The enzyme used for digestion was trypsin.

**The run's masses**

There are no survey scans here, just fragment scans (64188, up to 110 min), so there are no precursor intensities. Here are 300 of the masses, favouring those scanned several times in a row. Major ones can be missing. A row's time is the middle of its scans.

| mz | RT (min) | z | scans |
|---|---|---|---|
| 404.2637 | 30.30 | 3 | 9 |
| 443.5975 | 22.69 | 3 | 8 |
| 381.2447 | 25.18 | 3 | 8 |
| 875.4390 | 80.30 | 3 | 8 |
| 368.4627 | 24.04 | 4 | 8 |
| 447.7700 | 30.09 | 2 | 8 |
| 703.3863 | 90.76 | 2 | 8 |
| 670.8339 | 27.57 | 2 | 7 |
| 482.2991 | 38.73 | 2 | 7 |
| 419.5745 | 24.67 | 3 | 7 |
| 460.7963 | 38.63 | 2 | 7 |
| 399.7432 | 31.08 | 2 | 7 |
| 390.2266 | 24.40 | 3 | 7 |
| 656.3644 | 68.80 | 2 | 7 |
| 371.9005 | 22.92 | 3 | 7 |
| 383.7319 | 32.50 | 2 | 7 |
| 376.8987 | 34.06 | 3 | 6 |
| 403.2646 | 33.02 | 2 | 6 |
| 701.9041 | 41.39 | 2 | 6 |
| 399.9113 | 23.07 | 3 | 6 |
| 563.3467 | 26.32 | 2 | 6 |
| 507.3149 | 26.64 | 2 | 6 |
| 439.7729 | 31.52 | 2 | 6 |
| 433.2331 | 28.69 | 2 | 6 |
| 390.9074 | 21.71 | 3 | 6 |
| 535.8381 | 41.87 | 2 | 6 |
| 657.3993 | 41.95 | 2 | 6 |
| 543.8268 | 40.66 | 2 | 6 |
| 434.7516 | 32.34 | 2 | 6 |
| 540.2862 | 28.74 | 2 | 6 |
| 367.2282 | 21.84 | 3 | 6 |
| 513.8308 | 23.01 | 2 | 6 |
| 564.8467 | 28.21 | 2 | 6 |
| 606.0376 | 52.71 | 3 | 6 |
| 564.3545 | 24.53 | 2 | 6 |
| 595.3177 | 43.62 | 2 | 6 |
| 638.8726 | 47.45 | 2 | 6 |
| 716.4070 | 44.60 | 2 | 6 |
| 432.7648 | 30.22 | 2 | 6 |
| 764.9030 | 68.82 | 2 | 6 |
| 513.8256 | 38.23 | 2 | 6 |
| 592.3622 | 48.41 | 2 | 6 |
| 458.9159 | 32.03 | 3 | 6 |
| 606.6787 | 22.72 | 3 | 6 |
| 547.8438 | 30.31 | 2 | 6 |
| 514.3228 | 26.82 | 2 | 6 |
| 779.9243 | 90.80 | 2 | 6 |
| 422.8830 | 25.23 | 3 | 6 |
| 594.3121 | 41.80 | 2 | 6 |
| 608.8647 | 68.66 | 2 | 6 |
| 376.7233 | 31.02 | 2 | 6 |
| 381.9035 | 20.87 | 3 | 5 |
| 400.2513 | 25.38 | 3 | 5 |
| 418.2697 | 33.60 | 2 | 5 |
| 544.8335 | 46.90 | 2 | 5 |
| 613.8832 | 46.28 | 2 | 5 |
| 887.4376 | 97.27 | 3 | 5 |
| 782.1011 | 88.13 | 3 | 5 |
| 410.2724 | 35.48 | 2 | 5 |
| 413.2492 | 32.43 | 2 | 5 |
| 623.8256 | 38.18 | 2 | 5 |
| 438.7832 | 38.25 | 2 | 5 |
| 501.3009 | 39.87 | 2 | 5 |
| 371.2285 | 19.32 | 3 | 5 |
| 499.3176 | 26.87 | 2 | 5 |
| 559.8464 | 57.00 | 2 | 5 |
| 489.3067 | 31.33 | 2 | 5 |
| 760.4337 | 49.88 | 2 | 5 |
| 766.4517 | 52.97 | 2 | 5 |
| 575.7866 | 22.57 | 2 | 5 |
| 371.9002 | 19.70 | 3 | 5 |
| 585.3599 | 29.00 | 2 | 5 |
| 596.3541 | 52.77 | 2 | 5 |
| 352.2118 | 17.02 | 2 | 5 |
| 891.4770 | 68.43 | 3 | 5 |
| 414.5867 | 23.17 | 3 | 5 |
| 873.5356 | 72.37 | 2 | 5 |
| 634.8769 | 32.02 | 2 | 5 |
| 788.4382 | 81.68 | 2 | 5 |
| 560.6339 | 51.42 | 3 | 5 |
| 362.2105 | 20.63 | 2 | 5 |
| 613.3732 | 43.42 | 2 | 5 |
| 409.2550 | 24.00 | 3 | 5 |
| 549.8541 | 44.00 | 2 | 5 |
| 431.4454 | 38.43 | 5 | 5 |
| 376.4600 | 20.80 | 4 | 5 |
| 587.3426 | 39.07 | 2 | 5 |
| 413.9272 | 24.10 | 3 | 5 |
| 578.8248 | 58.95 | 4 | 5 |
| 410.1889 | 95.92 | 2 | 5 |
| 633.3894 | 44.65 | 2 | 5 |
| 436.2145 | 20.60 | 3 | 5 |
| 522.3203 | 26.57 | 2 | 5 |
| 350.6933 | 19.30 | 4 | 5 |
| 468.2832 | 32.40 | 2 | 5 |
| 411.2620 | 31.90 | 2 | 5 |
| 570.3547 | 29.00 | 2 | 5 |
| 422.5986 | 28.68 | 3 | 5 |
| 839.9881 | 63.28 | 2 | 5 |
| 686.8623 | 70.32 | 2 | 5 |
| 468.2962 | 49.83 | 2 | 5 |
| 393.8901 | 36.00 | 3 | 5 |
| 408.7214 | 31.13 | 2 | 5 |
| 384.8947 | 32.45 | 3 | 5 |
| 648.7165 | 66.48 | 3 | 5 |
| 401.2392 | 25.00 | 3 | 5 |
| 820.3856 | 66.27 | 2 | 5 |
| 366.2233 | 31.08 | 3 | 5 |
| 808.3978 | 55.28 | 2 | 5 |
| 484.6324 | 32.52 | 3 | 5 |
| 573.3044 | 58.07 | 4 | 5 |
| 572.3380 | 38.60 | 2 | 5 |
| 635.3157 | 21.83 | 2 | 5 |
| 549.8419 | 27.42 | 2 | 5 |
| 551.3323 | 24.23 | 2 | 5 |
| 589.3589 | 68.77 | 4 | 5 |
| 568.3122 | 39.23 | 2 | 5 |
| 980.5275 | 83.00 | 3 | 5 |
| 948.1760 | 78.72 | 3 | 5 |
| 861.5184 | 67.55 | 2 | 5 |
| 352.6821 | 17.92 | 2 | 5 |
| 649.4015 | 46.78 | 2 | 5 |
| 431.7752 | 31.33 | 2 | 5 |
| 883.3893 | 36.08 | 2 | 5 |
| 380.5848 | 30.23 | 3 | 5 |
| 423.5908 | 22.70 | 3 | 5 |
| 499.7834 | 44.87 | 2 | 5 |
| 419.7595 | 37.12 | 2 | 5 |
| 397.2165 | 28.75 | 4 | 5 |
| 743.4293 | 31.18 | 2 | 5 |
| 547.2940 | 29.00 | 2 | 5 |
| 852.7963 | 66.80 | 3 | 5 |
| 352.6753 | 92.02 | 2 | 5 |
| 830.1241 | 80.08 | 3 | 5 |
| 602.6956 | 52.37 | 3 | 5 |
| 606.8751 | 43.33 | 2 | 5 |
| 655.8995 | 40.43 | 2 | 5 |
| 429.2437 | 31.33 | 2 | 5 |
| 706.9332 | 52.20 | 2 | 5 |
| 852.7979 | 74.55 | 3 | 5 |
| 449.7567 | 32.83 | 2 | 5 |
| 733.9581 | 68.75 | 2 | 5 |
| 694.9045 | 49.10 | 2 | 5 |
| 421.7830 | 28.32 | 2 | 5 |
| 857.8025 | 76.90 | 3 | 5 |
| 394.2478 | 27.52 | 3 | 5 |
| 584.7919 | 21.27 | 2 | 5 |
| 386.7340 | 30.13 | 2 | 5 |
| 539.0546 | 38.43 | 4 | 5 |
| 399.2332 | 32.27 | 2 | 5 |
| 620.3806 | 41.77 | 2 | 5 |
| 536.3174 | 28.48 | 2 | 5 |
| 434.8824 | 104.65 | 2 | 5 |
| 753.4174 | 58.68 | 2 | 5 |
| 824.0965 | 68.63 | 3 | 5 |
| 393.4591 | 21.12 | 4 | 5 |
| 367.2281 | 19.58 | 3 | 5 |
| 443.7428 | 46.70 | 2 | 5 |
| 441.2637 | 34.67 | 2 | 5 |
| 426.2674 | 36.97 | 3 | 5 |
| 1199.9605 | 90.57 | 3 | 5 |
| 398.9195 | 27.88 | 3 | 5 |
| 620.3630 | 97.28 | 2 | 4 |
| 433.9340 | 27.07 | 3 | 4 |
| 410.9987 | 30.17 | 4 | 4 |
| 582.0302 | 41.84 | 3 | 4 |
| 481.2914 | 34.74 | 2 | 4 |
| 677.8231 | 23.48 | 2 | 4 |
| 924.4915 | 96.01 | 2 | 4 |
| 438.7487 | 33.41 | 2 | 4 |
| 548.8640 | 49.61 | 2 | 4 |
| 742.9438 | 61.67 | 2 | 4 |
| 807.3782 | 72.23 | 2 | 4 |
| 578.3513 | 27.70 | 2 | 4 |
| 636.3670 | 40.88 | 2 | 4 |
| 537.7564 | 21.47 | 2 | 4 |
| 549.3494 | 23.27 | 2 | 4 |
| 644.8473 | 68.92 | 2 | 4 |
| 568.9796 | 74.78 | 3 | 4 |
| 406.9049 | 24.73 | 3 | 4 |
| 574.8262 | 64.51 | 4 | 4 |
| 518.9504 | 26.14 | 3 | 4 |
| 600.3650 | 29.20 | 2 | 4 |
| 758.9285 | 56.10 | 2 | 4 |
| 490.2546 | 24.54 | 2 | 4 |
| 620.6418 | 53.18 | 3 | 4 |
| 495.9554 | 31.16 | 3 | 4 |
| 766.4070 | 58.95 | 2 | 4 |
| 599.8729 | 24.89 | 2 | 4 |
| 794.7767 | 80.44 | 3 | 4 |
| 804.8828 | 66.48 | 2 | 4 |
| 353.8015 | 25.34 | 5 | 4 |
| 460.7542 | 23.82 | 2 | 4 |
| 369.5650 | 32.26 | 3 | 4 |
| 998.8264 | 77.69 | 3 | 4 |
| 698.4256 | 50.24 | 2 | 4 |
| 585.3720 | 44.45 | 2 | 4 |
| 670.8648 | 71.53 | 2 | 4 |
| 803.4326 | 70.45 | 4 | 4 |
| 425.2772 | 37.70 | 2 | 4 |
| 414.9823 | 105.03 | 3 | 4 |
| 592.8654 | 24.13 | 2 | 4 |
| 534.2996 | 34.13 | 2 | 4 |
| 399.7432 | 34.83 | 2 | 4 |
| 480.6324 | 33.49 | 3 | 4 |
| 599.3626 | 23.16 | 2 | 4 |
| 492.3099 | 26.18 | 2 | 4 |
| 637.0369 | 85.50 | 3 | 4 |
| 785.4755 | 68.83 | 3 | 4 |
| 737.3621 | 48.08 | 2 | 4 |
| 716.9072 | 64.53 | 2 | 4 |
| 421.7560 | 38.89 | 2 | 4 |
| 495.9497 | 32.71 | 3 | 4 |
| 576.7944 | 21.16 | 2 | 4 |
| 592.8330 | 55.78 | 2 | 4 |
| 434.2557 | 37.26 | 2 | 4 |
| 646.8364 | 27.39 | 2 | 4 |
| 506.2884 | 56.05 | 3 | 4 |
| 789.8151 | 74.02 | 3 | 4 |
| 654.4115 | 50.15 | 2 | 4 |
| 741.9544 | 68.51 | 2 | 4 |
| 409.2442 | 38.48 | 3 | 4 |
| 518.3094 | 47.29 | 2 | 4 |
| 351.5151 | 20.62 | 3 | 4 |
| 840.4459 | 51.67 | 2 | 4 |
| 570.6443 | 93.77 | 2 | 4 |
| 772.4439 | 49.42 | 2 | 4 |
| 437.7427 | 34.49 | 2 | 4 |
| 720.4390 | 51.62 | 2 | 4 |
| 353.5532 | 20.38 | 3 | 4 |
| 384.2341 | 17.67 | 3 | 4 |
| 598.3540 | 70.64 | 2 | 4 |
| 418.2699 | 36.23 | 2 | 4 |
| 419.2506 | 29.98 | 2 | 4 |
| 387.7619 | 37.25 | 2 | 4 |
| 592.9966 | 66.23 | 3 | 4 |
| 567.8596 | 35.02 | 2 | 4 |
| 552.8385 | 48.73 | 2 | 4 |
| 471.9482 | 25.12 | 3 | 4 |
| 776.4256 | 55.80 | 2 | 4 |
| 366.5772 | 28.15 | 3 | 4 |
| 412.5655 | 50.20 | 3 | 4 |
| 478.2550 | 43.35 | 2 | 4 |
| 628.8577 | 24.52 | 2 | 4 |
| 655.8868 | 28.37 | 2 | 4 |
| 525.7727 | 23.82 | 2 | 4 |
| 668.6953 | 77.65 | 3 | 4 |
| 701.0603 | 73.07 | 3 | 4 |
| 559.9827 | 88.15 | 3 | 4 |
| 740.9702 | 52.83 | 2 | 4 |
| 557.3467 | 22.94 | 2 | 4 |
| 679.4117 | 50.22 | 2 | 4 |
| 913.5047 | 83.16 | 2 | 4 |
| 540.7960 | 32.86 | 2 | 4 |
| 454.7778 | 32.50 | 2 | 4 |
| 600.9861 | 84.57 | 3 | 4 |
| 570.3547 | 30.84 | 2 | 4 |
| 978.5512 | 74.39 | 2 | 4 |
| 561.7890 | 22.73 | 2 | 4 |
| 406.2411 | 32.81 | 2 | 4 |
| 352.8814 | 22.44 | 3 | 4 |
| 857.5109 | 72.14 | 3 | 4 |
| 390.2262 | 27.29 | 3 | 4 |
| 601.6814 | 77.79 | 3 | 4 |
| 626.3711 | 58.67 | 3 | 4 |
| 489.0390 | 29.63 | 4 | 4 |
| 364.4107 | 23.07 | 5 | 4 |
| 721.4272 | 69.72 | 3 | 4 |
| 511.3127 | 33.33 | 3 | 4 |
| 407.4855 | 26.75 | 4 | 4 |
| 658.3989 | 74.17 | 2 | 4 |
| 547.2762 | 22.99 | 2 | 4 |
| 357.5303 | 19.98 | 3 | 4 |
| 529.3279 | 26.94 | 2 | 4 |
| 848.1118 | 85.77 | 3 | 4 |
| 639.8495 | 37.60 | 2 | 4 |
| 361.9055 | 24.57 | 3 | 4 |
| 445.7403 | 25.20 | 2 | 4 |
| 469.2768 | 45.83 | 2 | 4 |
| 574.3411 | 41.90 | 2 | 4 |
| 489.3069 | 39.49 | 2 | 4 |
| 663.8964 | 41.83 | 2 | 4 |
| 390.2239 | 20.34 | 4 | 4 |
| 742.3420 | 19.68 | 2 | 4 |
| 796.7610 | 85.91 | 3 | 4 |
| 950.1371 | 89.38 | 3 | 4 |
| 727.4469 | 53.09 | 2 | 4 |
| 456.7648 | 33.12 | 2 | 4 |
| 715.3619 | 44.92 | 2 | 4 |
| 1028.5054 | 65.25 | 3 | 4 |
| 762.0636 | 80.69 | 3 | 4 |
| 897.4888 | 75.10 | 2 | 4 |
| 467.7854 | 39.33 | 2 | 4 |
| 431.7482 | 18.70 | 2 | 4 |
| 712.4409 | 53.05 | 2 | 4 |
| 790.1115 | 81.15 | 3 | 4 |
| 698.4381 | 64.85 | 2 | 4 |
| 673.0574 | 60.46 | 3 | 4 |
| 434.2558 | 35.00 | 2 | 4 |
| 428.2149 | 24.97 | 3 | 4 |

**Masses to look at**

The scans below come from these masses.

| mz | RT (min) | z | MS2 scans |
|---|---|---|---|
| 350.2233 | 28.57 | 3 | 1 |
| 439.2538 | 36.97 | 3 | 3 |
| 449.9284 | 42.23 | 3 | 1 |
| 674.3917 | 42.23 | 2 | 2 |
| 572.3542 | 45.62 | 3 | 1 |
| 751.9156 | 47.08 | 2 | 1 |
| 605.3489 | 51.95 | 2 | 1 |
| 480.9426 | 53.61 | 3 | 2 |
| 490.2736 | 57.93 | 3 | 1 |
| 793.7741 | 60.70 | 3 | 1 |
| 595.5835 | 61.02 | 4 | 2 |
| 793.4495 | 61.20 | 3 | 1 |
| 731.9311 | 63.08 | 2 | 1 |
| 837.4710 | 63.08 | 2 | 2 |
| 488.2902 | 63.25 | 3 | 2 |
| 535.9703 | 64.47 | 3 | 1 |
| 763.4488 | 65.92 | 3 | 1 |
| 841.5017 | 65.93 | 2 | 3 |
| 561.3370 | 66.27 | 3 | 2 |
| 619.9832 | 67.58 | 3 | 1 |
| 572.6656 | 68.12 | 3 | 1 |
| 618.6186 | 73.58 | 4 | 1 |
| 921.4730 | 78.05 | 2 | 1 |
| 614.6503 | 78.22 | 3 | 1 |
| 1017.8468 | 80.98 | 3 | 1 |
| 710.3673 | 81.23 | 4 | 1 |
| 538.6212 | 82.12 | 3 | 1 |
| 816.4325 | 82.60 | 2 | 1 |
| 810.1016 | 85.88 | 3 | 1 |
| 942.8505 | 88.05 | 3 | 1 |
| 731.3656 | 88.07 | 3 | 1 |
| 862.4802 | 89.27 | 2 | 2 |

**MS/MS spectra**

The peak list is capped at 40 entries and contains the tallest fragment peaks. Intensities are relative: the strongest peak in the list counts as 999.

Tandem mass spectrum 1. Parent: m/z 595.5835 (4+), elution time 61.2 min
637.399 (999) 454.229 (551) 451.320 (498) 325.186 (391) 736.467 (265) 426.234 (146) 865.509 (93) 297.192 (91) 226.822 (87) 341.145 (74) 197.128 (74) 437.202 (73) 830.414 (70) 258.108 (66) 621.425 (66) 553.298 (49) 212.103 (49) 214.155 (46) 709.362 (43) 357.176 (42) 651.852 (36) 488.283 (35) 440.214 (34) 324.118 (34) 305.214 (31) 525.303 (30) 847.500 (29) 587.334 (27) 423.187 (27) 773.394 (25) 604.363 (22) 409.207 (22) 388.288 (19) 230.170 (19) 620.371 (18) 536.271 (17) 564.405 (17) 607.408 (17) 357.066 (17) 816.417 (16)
Leading candidate: (tmtpro)-LADLRGQN(deam)EDQNVGIK(tmtpro) [tentative, 60%]; else (tmtpro)-LADLRGQ(deam)NEDQNVGIK(tmtpro) [speculative, 35%]
Positional isomers that this scan does not fully resolve.
Annotated peaks for the first candidate:
y(1) 451.320
b(12)++ 830.414
y(3) 621.425
b(10)++ 709.362
b(9)++ 651.852
tag ion 305.214
b(8)++ 587.334
b(11)++ 773.394
b(3) 604.363
y(2) 564.405

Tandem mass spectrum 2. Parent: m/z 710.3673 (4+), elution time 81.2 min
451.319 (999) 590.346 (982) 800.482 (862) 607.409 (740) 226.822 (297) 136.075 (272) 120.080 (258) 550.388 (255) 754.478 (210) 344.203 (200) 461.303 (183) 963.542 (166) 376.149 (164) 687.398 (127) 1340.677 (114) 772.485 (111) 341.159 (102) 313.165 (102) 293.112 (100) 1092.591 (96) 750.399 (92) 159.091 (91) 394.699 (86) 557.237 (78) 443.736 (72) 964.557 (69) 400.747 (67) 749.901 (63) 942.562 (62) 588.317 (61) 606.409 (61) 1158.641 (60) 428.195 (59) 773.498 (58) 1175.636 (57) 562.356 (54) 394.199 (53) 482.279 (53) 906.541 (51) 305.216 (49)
Leading candidate: (tmtpro)-GVEPIYETM(ox)PGWSESTFGVK(tmtpro) [firm, 99%]
Annotated peaks:
y(1) 451.319
b(3) 590.346
b(5) 800.482
y(3) 607.409
immonium Y 136.075
immonium F 120.080
y(2) 550.388
y(4) 754.478
b(2) 461.303
b(6) 963.542
b(4) 687.398
b(9) 1340.677
a(5) 772.485
int(PGW) 341.159
int(YE) 293.112
b(7) 1092.591
y(11)++ isotope 750.399
immonium W 159.091
int(PGWSE) 557.237
y(11)++ 749.901
y(6) 942.562
y(8) 1158.641
int(PGWS) 428.195
b(8)-H2O 1175.636
a(3) 562.356
tag ion 305.216

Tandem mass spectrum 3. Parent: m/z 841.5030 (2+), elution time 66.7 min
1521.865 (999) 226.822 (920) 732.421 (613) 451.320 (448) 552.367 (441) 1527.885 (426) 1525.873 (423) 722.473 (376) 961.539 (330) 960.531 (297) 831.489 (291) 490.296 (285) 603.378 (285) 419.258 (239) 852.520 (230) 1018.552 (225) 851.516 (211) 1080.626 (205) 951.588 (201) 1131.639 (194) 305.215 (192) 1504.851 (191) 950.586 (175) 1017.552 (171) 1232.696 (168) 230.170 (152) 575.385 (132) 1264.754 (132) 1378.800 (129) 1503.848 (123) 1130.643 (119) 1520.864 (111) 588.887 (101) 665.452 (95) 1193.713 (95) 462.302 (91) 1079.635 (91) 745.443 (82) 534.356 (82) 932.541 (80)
Leading candidate: (tmtpro)-NALEVEGLTK(tmtpro) [firm, 99%]
Annotated peaks:
b(4) 732.421
y(1) 451.320
y(2) 552.367
y(4) 722.473
b(6) isotope 961.539
b(6) 960.531
b(5) 831.489
b(2) 490.296
b(3) 603.378
b(1) 419.258
y(5) isotope 852.520
y(5) 851.516
y(6) isotope 951.588
tag ion 305.215
y(6) 950.586
b(7) 1017.552
a(3) 575.385
b(8) 1130.643
y(3) 665.452
a(2) 462.302
y(7) 1079.635
y(2)-H2O 534.356
a(6) 932.541

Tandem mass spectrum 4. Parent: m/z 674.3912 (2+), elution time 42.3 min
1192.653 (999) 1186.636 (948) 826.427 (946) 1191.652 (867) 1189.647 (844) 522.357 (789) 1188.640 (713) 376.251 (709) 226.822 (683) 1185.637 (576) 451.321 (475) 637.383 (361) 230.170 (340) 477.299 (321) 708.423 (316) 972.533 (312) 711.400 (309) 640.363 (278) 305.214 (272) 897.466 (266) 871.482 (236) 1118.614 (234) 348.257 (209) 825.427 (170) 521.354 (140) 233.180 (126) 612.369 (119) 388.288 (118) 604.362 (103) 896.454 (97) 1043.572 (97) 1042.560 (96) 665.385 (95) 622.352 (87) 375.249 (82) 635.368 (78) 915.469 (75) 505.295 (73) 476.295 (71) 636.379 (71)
Leading candidate: (tmtpro)-ATYADAK(tmtpro) [firm, 99%]
Annotated peaks:
b(5) 826.427
y(2) 522.357
b(1) 376.251
y(1) 451.321
y(3) 637.383
b(2) 477.299
y(4) 708.423
y(6) 972.533
b(4) 711.400
b(3) 640.363
tag ion 305.214
b(6) 897.466
y(5) 871.482
a(1) 348.257
a(3) 612.369
prec-H2O++ 665.385
b(3)-H2O 622.352

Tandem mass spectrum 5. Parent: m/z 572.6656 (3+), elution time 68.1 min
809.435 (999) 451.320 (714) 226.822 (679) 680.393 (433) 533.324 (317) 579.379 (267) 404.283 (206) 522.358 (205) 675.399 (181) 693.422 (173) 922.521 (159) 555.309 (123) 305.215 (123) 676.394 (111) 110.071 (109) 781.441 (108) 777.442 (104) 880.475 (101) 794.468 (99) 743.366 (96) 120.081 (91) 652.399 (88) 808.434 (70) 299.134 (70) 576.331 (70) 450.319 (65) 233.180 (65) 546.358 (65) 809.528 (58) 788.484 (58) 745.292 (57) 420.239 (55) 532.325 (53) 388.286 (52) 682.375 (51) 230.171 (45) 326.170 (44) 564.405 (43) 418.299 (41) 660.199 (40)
Leading candidate: (tmtpro)-VEFEITNGAK(tmtpro) [firm, 99%]
Annotated peaks:
b(4) 809.435
y(1) 451.320
b(3) 680.393
b(2) 533.324
y(3) 579.379
b(1) 404.283
y(2) 522.358
y(4) 693.422
b(5) 922.521
tag ion 305.215
y(4)-NH3 676.394
a(4) 781.441
y(5)-NH3 777.442
y(5) 794.468
immonium F 120.081
a(3) 652.399

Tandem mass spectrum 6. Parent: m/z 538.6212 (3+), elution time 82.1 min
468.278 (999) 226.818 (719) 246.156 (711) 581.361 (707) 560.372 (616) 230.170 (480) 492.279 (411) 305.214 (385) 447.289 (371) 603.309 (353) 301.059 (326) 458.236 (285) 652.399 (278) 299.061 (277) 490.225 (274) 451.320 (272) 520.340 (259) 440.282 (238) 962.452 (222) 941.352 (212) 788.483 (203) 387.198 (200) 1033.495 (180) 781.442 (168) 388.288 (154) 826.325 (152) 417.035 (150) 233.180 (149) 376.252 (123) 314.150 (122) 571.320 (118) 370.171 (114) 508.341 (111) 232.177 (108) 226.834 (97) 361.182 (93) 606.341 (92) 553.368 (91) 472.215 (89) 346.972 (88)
Leading candidate: (tmtpro)-YIAET(-h2o)FLEDAR [good, 85%]; else something else [speculative, 15%]
Annotated peaks:
b(1) 468.278
y(2) 246.156
b(2) 581.361
tag ion 305.214
y(5) 603.309
b(3) 652.399
y(4) 490.225
a(1) 440.282
y(8) 962.452
y(9) 1033.495
b(4) 781.442
y(3) 361.182
a(2) 553.368
y(4)-H2O 472.215

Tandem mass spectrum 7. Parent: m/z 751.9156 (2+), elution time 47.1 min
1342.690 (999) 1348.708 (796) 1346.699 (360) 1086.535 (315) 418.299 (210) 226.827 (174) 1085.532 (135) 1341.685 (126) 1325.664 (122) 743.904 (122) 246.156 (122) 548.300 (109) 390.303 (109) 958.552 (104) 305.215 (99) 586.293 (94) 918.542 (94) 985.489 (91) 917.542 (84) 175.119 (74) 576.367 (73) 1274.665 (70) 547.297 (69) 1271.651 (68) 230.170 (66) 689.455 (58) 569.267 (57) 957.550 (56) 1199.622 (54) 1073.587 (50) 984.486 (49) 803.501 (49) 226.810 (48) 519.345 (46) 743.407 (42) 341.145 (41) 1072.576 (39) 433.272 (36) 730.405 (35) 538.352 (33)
Leading candidate: (tmtpro)-ITGINNPNEAR [firm, 99%]
Annotated peaks:
b(1) 418.299
y(10) 1085.532
y(2) 246.156
a(1) 390.303
tag ion 305.215
y(5) 586.293
b(6) isotope 918.542
b(6) 917.542
y(1) 175.119
b(3) 576.367
b(4) 689.455
y(5)-NH3 569.267
y(9) 984.486
b(5) 803.501
b(2) 519.345
prec-NH3++ 743.407
int(PNE) 341.145

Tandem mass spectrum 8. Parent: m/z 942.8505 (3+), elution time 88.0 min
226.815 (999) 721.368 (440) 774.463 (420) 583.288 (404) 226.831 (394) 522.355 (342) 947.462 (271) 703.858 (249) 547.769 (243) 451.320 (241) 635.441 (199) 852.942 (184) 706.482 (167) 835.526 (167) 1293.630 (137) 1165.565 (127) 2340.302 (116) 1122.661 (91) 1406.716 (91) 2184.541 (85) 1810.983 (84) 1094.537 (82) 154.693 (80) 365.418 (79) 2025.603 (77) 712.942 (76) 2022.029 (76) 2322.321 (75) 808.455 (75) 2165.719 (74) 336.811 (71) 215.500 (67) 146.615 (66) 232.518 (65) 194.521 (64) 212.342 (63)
Leading candidate: (tmtpro)-AESEPEFAQLINATSVEAIAK(tmtpro) [firm, 99%]
Annotated peaks:
b(4) 721.368
y(2) 522.355
b(6) 947.462
y(1) 451.320
y(3) 635.441
y(4) 706.482
y(5) 835.526
b(9) 1293.630
b(8) 1165.565
y(8) 1122.661
b(10) 1406.716
b(7) 1094.537

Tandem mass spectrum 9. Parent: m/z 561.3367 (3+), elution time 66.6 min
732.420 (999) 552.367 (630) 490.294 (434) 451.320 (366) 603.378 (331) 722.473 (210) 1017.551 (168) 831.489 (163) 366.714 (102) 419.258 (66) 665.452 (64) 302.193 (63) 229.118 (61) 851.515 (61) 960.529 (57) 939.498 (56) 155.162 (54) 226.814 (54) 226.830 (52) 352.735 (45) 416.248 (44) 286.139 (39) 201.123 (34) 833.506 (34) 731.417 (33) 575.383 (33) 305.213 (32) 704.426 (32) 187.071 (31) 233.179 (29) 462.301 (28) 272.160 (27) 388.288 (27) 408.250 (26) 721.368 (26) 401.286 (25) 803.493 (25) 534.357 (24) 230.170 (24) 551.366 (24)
Same neutral mass as scan 3, in a different charge state and at about the same time. Shared peaks include scan 3's b(5), b(6), b(7), y(1), y(2), y(3), y(4) and y(5).
Leading candidate: (tmtpro)-NALEVEGLTK(tmtpro) [firm, 99%]
Annotated peaks:
b(4) 732.420
y(2) 552.367
b(2) 490.294
y(1) 451.320
b(3) 603.378
y(4) 722.473
b(7) 1017.551
b(5) 831.489
b(1) 419.258
y(3) 665.452
int(EV) 229.118
y(5) 851.515
b(6) 960.529
y(4)-H2O++ 352.735
int(VEG) 286.139
int(EV-CO) 201.123
y(5)-H2O 833.506
a(3) 575.383
tag ion 305.213
a(4) 704.426
int(EG) 187.071
a(2) 462.301
int(GLT) 272.160
a(5) 803.493
y(2)-H2O 534.357

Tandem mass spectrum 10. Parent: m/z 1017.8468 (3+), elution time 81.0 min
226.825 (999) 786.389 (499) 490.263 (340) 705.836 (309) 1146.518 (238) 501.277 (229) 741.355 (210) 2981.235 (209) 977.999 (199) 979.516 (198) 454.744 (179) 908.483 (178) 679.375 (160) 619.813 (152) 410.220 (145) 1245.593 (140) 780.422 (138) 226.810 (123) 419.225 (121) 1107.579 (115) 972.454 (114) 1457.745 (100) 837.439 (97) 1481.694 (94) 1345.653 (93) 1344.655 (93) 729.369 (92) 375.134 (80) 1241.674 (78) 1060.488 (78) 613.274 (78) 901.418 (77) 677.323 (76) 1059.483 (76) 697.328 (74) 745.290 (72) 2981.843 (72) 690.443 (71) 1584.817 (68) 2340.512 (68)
Leading candidate: (tmtpro)-NM(ox)ITGAAQMDGAILVVSSADGPMPQTR [firm, 99%]
Annotated peaks:
y(7) 786.389
y(11) 1146.518
y(4) 501.277
b(7) 979.516
b(6) 908.483
b(3) 679.375
y(12) 1245.593
b(4) 780.422
b(8) 1107.579
y(9) 972.454
y(14) 1457.745
b(5) 837.439
b(12) 1481.694
y(13) isotope 1345.653
y(13) 1344.655
y(6) 729.369
int(QMD) 375.134
y(10) isotope 1060.488
y(8) 901.418
y(10) 1059.483

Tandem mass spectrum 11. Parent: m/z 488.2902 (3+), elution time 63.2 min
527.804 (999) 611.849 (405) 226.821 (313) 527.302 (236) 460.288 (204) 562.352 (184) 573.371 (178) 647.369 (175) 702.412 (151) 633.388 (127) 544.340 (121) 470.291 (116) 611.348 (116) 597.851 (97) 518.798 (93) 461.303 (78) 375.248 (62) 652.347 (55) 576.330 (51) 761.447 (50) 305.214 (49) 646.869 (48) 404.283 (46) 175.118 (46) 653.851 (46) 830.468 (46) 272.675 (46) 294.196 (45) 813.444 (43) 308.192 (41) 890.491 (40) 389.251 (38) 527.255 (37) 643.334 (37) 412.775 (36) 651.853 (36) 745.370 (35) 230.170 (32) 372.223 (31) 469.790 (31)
Leading candidate: (tmtpro)-VGTAQELATLR [firm, 99%]
Annotated peaks:
y(4) 460.288
b(3) 562.352
y(5) 573.371
y(6) 702.412
b(4) 633.388
b(3)-H2O 544.340
b(2) 461.303
b(5) 761.447
tag ion 305.214
b(1) 404.283
y(1) 175.118
y(7) 830.468
y(7)-NH3 813.444
b(6) 890.491
y(3) 389.251
y(3)-NH3 372.223

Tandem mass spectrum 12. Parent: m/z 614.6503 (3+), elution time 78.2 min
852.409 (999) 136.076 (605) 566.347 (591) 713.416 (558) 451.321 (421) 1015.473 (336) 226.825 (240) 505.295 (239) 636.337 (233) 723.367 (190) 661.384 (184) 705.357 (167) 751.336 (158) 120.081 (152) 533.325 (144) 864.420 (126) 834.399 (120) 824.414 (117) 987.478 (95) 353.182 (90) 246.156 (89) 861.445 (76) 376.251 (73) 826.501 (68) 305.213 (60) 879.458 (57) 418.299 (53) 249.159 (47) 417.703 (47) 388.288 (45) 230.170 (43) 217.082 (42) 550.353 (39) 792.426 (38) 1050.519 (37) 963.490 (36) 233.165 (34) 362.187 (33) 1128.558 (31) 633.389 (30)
Leading candidate: (tmtpro)-LDQMSVIDFQDAR [firm, 99%]
Annotated peaks:
b(3) 661.384
y(6) 751.336
immonium F 120.081
b(2) 533.325
y(7) 864.420
y(2) 246.156
b(5)-H2O 861.445
tag ion 305.213
b(5) 879.458
b(1) 418.299
b(4) 792.426
y(9) 1050.519
y(8) 963.490
a(3) 633.389
Looks chimeric with: (tmtpro)-AEMSEYLFDK(tmtpro)/3 at m/z 614.33, with y(1) 451.321, b(2) 505.295, y(2) 566.347, b(3) 636.337, y(3) 713.416, b(4) 723.367, y(4) 826.501, b(5) 852.409, b(6) 1015.473, b(7) 1128.558

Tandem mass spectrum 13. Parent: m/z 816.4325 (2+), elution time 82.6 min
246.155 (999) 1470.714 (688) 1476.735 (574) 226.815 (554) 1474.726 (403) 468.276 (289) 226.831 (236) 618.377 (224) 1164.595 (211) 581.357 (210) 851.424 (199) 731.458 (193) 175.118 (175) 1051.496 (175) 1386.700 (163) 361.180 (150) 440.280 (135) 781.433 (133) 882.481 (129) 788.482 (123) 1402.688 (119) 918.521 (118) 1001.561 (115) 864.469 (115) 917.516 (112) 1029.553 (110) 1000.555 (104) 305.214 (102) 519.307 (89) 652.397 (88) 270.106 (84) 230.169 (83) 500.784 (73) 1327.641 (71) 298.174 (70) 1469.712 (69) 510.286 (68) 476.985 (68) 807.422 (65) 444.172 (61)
Relative to scan 6, this peptide measures about 18.01 Da heavier. The peaks in common include scan 6's b(1), b(2), b(3), b(4), y(2) and y(3). Moved by the same mass: scan 6's y(9) to 1051.496.
Leading candidate: (tmtpro)-YIAETFLEDAR [firm, 99%]
Annotated peaks:
y(2) 246.155
b(1) 468.276
y(10) 1164.595
b(2) 581.357
y(7) 851.424
y(1) 175.118
y(9) 1051.496
b(9) 1386.700
y(3) 361.180
a(1) 440.280
b(4) 781.433
b(5) 882.481
a(6) 1001.561
b(5)-H2O 864.469
b(6) 1029.553
tag ion 305.214
b(3) 652.397
prec-H2O++ 807.422

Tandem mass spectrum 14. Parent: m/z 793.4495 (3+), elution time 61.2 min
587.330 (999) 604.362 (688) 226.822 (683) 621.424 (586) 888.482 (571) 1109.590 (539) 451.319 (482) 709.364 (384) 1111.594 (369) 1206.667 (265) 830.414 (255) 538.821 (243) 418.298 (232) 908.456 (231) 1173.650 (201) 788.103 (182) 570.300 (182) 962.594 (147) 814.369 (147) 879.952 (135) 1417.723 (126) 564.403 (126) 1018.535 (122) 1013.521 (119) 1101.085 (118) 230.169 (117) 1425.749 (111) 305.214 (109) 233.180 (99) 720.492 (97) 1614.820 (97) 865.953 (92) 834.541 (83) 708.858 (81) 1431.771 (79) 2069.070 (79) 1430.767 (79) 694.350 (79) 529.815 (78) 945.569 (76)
Leading candidate: (tmtpro)-LADLRGQNEDQNVGIK(tmtpro) [firm, 99%]
Annotated peaks:
b(3) 604.362
y(3) 621.424
y(1) 451.319
y(8) 1206.667
b(1) 418.298
y(6) 962.594
y(2) 564.403
tag ion 305.214
y(4) 720.492
y(5) 834.541
b(7)++ 529.815
y(6)-NH3 945.569

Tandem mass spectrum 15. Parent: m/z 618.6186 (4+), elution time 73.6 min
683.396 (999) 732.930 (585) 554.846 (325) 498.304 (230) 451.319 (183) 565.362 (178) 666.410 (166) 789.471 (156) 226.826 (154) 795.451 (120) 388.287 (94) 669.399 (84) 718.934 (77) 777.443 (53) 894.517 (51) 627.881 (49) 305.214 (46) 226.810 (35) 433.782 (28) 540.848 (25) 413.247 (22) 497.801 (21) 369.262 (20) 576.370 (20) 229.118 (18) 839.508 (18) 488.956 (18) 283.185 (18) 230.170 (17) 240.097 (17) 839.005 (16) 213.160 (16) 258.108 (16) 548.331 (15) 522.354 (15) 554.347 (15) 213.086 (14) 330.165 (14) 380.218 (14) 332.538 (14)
Leading candidate: (tmtpro)-K(tmtpro)EEIEQVLVETNK(tmtpro) [firm, 99%]
Annotated peaks:
b(6)++ 683.396
b(7)++ 732.930
b(4)++ 554.846
b(3)++ 498.304
y(1) 451.319
y(2) 565.362
y(3) 666.410
b(8)++ 789.471
y(4) 795.451
y(4)-H2O 777.443
y(5) 894.517
tag ion 305.214
b(2)++ 433.782
b(1)++ 369.262
int(VE) 229.118
b(9)++ isotope 839.508
y(2)++ 283.185
int(EQ-H2O) 240.097
b(9)++ 839.005
int(VL) 213.160
int(EQ) 258.108
y(2)-NH3 548.331
int(VET) 330.165

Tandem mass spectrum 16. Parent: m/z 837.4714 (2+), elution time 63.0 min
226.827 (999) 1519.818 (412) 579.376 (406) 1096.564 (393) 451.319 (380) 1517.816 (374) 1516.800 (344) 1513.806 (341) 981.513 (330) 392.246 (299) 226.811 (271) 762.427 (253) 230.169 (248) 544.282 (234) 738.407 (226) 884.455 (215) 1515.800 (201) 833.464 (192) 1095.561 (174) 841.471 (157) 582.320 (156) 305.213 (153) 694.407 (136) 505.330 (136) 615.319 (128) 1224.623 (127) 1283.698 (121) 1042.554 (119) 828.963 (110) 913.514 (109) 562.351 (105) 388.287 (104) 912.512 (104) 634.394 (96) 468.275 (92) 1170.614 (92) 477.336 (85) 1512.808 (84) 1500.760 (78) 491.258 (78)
Leading candidate: (tmtpro)-SIQEAFDQK(tmtpro) [firm, 99%]
Annotated peaks:
y(2) 579.376
y(1) 451.319
b(1) 392.246
b(4) 762.427
b(5) 833.464
b(7) 1095.561
y(4) 841.471
tag ion 305.213
y(3) 694.407
b(2) 505.330
prec-NH3++ 828.963
y(5) isotope 913.514
y(2)-NH3 562.351
y(5) 912.512
a(2) 477.336

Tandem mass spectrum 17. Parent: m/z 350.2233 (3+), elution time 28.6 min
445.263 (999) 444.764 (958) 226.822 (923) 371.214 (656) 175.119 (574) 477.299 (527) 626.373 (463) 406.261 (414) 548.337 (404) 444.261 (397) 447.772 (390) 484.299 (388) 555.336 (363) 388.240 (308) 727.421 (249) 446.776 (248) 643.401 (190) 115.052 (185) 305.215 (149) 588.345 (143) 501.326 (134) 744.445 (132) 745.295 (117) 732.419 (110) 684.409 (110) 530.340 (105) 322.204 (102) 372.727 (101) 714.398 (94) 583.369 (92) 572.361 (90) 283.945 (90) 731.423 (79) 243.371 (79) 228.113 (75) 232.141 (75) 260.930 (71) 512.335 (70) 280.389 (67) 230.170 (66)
Leading candidate: (tmtpro)-TAALGRR [firm, 98%]
Annotated peaks:
y(3)-NH3 371.214
y(1) 175.119
b(2) 477.299
y(6)-NH3 626.373
b(1) 406.261
b(3) 548.337
y(4)-NH3 484.299
y(5)-NH3 555.336
y(3) 388.240
y(6) 643.401
tag ion 305.215
y(4) 501.326
y(6)++ 322.204
y(5) 572.361

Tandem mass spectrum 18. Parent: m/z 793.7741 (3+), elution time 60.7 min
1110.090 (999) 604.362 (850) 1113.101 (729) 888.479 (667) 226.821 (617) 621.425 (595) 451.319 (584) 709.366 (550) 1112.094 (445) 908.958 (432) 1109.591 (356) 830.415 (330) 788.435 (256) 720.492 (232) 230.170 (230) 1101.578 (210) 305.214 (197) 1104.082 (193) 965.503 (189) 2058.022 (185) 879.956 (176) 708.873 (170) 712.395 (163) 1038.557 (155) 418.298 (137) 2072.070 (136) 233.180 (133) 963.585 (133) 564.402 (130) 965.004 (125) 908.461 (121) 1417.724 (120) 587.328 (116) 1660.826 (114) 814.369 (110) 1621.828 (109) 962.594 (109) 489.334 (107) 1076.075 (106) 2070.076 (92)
Against scan 14, the neutral mass is about 0.97 Da heavier. The peaks in common include that scan's b(1), b(3), y(1), y(2), y(3), y(4) and y(6).
Leading candidate: (tmtpro)-LADLRGQN(deam)EDQNVGIK(tmtpro) [fair, 70%]; else (tmtpro)-LADLRGQ(deam)NEDQNVGIK(tmtpro) [speculative, 30%]
Positional isomers that this scan does not fully resolve.
Annotated peaks for the first candidate:
b(3) 604.362
y(13)++ 888.479
y(3) 621.425
y(1) 451.319
b(10)++ 709.366
b(12)++ 830.415
y(4) 720.492
tag ion 305.214
b(15)++ isotope 965.503
b(13)++ 879.956
b(1) 418.298
y(2) 564.402
b(15)++ 965.004
b(14)++ 908.461
b(10) 1417.724
b(8)++ 587.328
y(6) 962.594
b(2) 489.334

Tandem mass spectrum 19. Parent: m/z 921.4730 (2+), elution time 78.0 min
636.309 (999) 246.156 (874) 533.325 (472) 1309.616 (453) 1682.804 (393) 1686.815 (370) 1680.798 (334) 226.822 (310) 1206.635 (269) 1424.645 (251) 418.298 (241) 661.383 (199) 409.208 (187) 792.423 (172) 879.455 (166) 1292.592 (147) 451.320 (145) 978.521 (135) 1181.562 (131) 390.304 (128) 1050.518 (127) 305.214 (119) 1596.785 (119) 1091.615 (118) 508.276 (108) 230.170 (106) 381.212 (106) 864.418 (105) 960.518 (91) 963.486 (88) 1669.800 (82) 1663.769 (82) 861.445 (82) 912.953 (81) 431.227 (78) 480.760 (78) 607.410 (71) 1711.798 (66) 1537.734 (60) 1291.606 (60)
Same neutral mass as scan 12, in a different charge state and at about the same time. Recurring here: scan 12's b(2), b(3), b(4), b(5), y(2), y(7), y(8) and y(9).
Leading candidate: (tmtpro)-LDQMSVIDFQDAR [firm, 99%]
Annotated peaks:
y(5) 636.309
y(2) 246.156
b(2) 533.325
y(11) 1309.616
b(8) 1206.635
y(12) 1424.645
b(1) 418.298
b(3) 661.383
b(4) 792.423
b(5) 879.455
y(11)-NH3 1292.592
b(6) 978.521
y(10) 1181.562
a(1) 390.304
y(9) 1050.518
tag ion 305.214
b(11) 1596.785
b(7) 1091.615
y(7) 864.418
b(6)-H2O 960.518
y(8) 963.486
b(5)-H2O 861.445
prec-NH3++ 912.953
y(11)-H2O 1291.606

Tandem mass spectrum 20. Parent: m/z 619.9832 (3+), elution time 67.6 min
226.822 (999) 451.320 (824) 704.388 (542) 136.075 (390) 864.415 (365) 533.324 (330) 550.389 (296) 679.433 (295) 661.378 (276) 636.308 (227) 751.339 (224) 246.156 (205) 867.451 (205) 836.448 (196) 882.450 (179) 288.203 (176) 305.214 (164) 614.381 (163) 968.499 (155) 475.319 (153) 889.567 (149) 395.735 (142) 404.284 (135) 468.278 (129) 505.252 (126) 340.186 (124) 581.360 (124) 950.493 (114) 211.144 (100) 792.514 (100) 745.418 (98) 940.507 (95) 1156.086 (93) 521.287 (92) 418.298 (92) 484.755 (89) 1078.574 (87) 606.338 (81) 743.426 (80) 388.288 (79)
Against scan 19, the neutral mass is about 16.00 Da heavier. The peaks in common include scan 19's b(1), b(2), b(3), y(2), y(5) and y(7).
Leading candidate: (tmtpro)-LDQM(ox)SVIDFQDAR [firm, 99%]
Annotated peaks:
y(7) 864.415
b(2) 533.324
b(3) 661.378
y(5) 636.308
y(6) 751.339
y(2) 246.156
tag ion 305.214
b(1) 418.298
Looks chimeric with: (tmtpro)-VAGGDYTPLEVK(tmtpro)/3 at m/z 619.69, with y(1) 451.320, b(2) 475.319, y(2) 550.389, y(3) 679.433, b(5) 704.388, y(4) 792.514, b(6) 867.451, y(5) 889.567, b(7) 968.499

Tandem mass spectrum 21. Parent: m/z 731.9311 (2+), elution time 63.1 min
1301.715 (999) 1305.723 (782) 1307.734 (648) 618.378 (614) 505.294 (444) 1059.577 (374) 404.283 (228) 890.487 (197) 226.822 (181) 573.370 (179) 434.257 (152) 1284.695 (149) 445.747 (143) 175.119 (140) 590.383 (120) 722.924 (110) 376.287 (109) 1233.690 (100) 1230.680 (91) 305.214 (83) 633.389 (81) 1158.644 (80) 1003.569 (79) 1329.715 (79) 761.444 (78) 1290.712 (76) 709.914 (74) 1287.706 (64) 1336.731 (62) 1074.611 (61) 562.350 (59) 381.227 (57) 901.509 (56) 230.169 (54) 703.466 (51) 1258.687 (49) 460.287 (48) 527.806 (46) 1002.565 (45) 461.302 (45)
Same neutral mass as scan 11, at another charge and at about the same time. Recurring here: scan 11's b(2), b(3), b(4), b(5), b(6), y(1), y(4) and y(5).
Leading candidate: (tmtpro)-VGTAQELATLR [firm, 99%]
Annotated peaks:
y(10) 1059.577
b(1) 404.283
b(6) 890.487
y(5) 573.370
y(1) 175.119
prec-H2O++ 722.924
a(1) 376.287
tag ion 305.214
b(4) 633.389
b(7) 1003.569
b(5) 761.444
b(8) 1074.611
b(3) 562.350
y(8) 901.509
y(4) 460.287
y(9) 1002.565
b(2) 461.302

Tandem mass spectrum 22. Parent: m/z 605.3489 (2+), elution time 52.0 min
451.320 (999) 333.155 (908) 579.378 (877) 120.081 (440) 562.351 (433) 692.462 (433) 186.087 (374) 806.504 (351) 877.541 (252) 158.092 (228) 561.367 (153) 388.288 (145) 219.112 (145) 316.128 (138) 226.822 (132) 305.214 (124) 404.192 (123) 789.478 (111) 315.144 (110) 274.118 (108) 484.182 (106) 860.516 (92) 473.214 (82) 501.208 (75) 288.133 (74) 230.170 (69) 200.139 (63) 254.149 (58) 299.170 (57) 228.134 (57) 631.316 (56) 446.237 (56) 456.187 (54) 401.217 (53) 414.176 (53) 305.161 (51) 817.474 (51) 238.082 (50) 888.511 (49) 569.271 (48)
Leading candidate: NAFANLQK(tmtpro) [firm, 99%]
Annotated peaks:
y(1) 451.320
b(3) 333.155
y(2) 579.378
immonium F 120.081
y(2)-NH3 562.351
y(3) 692.462
b(2) 186.087
y(4) 806.504
y(5) 877.541
a(2) 158.092
y(2)-H2O 561.367
int(AF) 219.112
b(3)-NH3 316.128
tag ion 305.214
b(4) 404.192
y(4)-NH3 789.478
b(3)-H2O 315.144
y(5)-NH3 860.516
b(5)-NH3 501.208
int(NL-CO) 200.139
int(ANL) 299.170
int(NL) 228.134
b(6) 631.316
int(FANL) 446.237
a(3) 305.161

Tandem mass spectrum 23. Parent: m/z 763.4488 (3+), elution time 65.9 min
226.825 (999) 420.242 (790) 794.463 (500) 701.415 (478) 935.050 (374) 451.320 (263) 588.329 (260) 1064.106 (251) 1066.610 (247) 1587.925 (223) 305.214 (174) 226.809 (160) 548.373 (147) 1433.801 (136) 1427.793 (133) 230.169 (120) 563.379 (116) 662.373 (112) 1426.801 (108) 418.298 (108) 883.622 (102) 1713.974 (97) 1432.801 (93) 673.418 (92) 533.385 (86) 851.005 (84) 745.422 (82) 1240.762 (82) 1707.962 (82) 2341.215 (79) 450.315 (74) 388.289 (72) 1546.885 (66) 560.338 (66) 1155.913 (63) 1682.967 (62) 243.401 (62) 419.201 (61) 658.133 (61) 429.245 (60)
Leading candidate: (tmtpro)-DPALPSYDELK(tmtpro)K(tmtpro) [firm, 99%]
Annotated peaks:
b(1) 420.242
y(8)++ 794.463
b(4) 701.415
y(11)++ 935.050
y(1) 451.320
b(3) 588.329
y(8) 1587.925
tag ion 305.214
y(4)++ 563.379
y(2) 883.622
a(4) 673.418
y(9)++ 851.005
y(5) 1240.762
a(3) 560.338

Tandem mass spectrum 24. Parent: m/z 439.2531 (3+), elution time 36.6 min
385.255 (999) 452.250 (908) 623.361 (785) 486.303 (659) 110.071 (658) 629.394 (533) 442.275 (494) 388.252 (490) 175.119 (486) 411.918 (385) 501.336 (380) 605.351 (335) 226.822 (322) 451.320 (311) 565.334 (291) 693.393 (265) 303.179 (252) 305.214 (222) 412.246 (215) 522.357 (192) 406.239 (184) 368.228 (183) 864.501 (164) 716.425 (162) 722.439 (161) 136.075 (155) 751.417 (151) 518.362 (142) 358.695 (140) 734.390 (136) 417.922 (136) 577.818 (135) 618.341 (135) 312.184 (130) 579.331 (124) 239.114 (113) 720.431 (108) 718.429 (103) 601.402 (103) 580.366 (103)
Leading candidate: (tmtpro)-M(ox)LQHTPIR [firm, 99%]
Annotated peaks:
y(3) 385.255
b(1) 452.250
y(5) 623.361
y(4) 486.303
immonium H 110.071
b(3)-CH4SO 629.394
y(1) 175.119
b(2)-CH4SO 501.336
y(5)-H2O 605.351
b(2) 565.334
b(3) 693.393
y(5)-H2O++ 303.179
tag ion 305.214
y(3)-NH3 368.228
y(7) 864.501
y(6) 751.417
y(6)-NH3 734.390
prec-CH4SO+++ 417.922
y(5)++ 312.184
int(HT) 239.114

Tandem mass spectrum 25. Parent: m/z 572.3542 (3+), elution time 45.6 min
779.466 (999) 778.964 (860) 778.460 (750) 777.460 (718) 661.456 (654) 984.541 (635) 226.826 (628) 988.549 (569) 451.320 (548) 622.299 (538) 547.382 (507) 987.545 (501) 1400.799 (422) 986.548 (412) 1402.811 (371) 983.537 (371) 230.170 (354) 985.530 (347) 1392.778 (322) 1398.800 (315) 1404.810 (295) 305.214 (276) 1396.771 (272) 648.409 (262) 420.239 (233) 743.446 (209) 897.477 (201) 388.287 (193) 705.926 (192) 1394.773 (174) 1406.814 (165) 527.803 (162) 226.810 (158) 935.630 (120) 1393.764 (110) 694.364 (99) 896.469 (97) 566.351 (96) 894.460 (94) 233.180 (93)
Leading candidate: (tmtpro)-DSDK(tmtpro)PLK(tmtpro) [good, 95%]
Annotated peaks:
y(3) 661.456
y(1) 451.320
b(3) 622.299
y(4)++ 547.382
tag ion 305.214
y(6)++ 648.409
b(1) 420.239
b(4)++ 527.803
prec-H2O+++ 566.351

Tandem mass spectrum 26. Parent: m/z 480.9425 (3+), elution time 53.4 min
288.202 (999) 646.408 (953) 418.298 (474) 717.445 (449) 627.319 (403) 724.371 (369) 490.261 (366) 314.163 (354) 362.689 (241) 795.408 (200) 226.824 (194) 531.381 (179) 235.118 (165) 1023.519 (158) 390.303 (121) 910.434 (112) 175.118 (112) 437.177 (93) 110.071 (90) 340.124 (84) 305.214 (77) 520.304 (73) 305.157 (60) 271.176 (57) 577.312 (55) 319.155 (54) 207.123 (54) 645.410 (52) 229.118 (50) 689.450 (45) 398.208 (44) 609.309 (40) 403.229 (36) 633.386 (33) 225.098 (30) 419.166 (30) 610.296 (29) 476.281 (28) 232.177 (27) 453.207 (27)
Leading candidate: (tmtpro)-ILDAPHSDLR [firm, 99%]
Annotated peaks:
y(2) 288.202
b(3) 646.408
b(1) 418.298
b(4) 717.445
y(5) 627.319
y(6) 724.371
y(4) 490.261
y(5)++ 314.163
y(6)++ 362.689
y(7) 795.408
b(2) 531.381
int(PH) 235.118
y(9) 1023.519
a(1) 390.303
y(8) 910.434
y(1) 175.118
int(PHSD) 437.177
immonium H 110.071
int(HSD) 340.124
tag ion 305.214
y(5)-H2O++ 305.157
y(2)-NH3 271.176
b(8)++ 577.312
int(PH-CO) 207.123
int(LD) 229.118
a(4) 689.450
y(7)++ 398.208
y(5)-H2O 609.309
y(3) 403.229
int(HS) 225.098
y(5)-NH3 610.296
b(6)++ 476.281
int(HSDL) 453.207

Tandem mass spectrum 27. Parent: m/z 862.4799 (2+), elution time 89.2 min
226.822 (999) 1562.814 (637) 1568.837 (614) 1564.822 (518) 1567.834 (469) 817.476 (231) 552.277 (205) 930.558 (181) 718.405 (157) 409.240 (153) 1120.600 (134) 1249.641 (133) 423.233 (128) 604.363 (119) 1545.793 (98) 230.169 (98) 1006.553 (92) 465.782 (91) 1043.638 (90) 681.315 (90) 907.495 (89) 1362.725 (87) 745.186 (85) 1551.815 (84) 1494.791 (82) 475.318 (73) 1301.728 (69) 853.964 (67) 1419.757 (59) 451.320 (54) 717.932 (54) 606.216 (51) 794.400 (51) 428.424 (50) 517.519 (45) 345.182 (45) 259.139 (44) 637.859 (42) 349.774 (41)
Leading candidate: (tmtpro)-GIENVIIEEFTR [firm, 99%]
Annotated peaks:
b(5) 817.476
y(4) 552.277
b(6) 930.558
b(4) 718.405
y(9) 1120.600
y(10) 1249.641
y(3) 423.233
b(3) 604.363
y(8) 1006.553
b(7) 1043.638
y(5) 681.315
y(7) 907.495
y(11) 1362.725
b(2) 475.318
b(9) 1301.728
prec-NH3++ 853.964
y(6) 794.400
y(2)-NH3 259.139

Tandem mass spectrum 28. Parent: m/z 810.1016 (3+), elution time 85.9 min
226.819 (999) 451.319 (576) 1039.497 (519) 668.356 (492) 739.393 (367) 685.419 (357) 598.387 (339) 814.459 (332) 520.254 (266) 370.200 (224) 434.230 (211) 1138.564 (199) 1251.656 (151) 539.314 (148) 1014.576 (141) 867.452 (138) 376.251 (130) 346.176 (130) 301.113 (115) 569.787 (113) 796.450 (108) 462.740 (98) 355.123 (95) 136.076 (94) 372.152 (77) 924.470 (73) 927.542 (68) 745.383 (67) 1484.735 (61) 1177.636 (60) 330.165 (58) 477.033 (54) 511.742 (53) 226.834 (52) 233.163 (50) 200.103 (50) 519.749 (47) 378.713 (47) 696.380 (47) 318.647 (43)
Leading candidate: (tmtpro)-AYEAQGDVLYSIESFK(tmtpro) [firm, 99%]
Annotated peaks:
y(1) 451.319
b(7) 1039.497
b(3) 668.356
b(4) 739.393
y(3) 685.419
y(2) 598.387
y(4) 814.459
b(8) 1138.564
b(9) 1251.656
b(2) 539.314
y(6) 1014.576
b(5) 867.452
b(1) 376.251
int(QGD) 301.113
y(4)-H2O 796.450
immonium Y 136.076
int(AQGD) 372.152
b(6) 924.470
y(5) 927.542
y(7) 1177.636
int(SIE) 330.165
int(AQ) 200.103

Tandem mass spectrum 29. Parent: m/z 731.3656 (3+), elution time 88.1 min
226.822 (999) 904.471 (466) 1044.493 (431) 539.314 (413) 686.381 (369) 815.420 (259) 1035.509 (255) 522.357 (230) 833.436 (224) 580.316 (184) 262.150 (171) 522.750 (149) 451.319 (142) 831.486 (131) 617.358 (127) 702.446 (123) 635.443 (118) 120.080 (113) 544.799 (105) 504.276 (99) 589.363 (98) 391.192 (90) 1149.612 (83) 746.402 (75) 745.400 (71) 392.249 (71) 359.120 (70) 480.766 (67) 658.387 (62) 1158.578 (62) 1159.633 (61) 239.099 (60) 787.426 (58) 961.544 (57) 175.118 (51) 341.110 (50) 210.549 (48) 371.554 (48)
Leading candidate: (tmtpro)-SFFENDLMASELLESR [firm, 99%]
Annotated peaks:
y(8) 904.471
b(6) 1044.493
b(2) 539.314
b(3) 686.381
b(4) 815.420
y(9) 1035.509
y(7) 833.436
y(2) 262.150
y(5) 617.358
immonium F 120.080
y(4) 504.276
y(3) 391.192
y(6) 746.402
b(1) 392.249
int(END) 359.120
a(3) 658.387
a(4) 787.426
y(1) 175.118
int(END-H2O) 341.110
Looks chimeric with: (tmtpro)-NVALEEQAVEAVLAK(tmtpro)/3 at m/z 731.43, with y(1) 451.319, y(2) 522.357, b(3) 589.363, y(3) 635.443, b(4) 702.446, b(5) 831.486

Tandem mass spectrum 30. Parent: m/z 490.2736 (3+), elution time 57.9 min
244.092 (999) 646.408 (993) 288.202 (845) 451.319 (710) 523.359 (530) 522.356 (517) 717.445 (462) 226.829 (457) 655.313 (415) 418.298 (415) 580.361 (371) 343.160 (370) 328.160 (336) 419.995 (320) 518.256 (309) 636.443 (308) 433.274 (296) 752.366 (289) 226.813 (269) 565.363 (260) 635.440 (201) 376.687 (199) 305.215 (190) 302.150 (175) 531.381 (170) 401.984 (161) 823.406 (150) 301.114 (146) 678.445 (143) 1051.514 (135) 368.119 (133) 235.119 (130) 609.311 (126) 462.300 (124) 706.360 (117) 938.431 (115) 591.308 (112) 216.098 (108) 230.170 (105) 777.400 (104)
Against scan 26, this peptide measures about 27.99 Da heavier. Shared peaks include scan 26's b(1), b(2), b(3), b(4) and y(2). Moved by the same mass, divided by the ion's charge: that scan's b(8)++ to 591.308, y(4) to 518.256, y(5) to 655.313, y(5)++ to 328.160, y(6) to 752.366.
Leading candidate: (tmtpro)-ILDAPHS(fo)DLR [good, 90%]
Annotated peaks:
b(3) 646.408
y(2) 288.202
b(4) 717.445
y(5) 655.313
b(1) 418.298
y(5)++ 328.160
y(4) 518.256
y(6) 752.366
y(6)++ 376.687
tag ion 305.215
b(2) 531.381
y(7) 823.406
y(9) 1051.514
int(HS(fo)D) 368.119
int(PH) 235.119
y(8) 938.431
b(8)++ 591.308

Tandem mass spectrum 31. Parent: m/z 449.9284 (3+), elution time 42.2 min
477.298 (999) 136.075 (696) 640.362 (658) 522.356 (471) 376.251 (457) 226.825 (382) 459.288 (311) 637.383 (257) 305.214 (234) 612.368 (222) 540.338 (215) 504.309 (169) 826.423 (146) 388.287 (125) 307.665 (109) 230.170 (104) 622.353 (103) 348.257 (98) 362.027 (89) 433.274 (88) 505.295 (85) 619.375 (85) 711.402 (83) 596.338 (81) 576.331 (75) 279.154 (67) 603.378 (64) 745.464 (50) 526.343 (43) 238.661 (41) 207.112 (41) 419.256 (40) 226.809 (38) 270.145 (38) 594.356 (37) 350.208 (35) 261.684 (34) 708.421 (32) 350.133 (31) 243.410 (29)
The same neutral mass as scan 4, in a different charge state and at about the same time. Recurring here: that scan's b(1), b(2), b(3), b(4), b(5), y(2), y(3) and y(4).
Leading candidate: (tmtpro)-ATYADAK(tmtpro) [good, 95%]
Annotated peaks:
b(2) 477.298
immonium Y 136.075
b(3) 640.362
y(2) 522.356
b(1) 376.251
b(2)-H2O 459.288
y(3) 637.383
tag ion 305.214
a(3) 612.368
b(5) 826.423
b(3)-H2O 622.353
a(1) 348.257
y(3)-H2O 619.375
b(4) 711.402
y(2)++ 261.684
y(4) 708.421
int(YAD) 350.133

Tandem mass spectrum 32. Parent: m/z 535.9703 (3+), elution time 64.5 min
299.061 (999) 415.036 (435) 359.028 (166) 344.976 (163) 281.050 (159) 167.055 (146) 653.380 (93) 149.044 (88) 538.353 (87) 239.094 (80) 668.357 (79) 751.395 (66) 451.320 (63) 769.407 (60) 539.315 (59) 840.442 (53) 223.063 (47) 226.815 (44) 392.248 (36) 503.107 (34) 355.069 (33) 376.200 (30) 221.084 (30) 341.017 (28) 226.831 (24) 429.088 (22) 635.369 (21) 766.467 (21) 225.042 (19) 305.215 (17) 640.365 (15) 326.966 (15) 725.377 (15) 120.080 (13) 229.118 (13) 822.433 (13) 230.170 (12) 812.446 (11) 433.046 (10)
Leading candidate: (tmtpro)-SFETALDSK(tmtpro) [firm, 99%]
Annotated peaks:
y(3) 653.380
y(2) 538.353
b(3) 668.357
b(4)-H2O 751.395
y(1) 451.320
b(4) 769.407
b(2) 539.315
b(5) 840.442
b(1) 392.248
y(3)-H2O 635.369
y(4) 766.467
tag ion 305.215
a(3) 640.365
immonium F 120.080
b(5)-H2O 822.433
a(5) 812.446

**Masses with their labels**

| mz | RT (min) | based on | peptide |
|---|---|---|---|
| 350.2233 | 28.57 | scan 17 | (tmtpro)-TAALGRR |
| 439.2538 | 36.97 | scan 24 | (tmtpro)-M(ox)LQHTPIR |
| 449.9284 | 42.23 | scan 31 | (tmtpro)-ATYADAK(tmtpro) |
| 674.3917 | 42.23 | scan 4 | (tmtpro)-ATYADAK(tmtpro) |
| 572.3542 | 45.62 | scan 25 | (tmtpro)-DSDK(tmtpro)PLK(tmtpro) |
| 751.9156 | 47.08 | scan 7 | (tmtpro)-ITGINNPNEAR |
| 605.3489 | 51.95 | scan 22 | NAFANLQK(tmtpro) |
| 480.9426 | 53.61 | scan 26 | (tmtpro)-ILDAPHSDLR |
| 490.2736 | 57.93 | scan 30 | (tmtpro)-ILDAPHS(fo)DLR |
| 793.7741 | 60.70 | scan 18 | (tmtpro)-LADLRGQN(deam)EDQNVGIK(tmtpro) (site uncertain) |
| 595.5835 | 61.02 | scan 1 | (tmtpro)-LADLRGQN(deam)EDQNVGIK(tmtpro) (site uncertain) |
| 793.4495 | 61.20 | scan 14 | (tmtpro)-LADLRGQNEDQNVGIK(tmtpro) |
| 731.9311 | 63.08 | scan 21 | (tmtpro)-VGTAQELATLR |
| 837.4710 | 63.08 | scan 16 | (tmtpro)-SIQEAFDQK(tmtpro) |
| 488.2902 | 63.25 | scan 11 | (tmtpro)-VGTAQELATLR |
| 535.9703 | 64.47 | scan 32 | (tmtpro)-SFETALDSK(tmtpro) |
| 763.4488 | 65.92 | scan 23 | (tmtpro)-DPALPSYDELK(tmtpro)K(tmtpro) |
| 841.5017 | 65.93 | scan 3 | (tmtpro)-NALEVEGLTK(tmtpro) |
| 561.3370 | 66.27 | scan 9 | (tmtpro)-NALEVEGLTK(tmtpro) |
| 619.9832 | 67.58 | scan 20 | (tmtpro)-LDQM(ox)SVIDFQDAR |
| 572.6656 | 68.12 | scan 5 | (tmtpro)-VEFEITNGAK(tmtpro) |
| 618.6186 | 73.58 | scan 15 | (tmtpro)-K(tmtpro)EEIEQVLVETNK(tmtpro) |
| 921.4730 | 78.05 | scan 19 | (tmtpro)-LDQMSVIDFQDAR |
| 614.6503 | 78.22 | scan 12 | (tmtpro)-LDQMSVIDFQDAR |
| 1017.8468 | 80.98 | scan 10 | (tmtpro)-NM(ox)ITGAAQMDGAILVVSSADGPMPQTR |
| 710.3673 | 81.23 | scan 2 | (tmtpro)-GVEPIYETM(ox)PGWSESTFGVK(tmtpro) |
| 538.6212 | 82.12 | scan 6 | (tmtpro)-YIAET(-h2o)FLEDAR |
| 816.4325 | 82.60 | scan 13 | (tmtpro)-YIAETFLEDAR |
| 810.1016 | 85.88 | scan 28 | (tmtpro)-AYEAQGDVLYSIESFK(tmtpro) |
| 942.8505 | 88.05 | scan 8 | (tmtpro)-AESEPEFAQLINATSVEAIAK(tmtpro) |
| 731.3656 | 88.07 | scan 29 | (tmtpro)-SFFENDLMASELLESR |
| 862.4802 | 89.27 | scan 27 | (tmtpro)-GIENVIIEEFTR |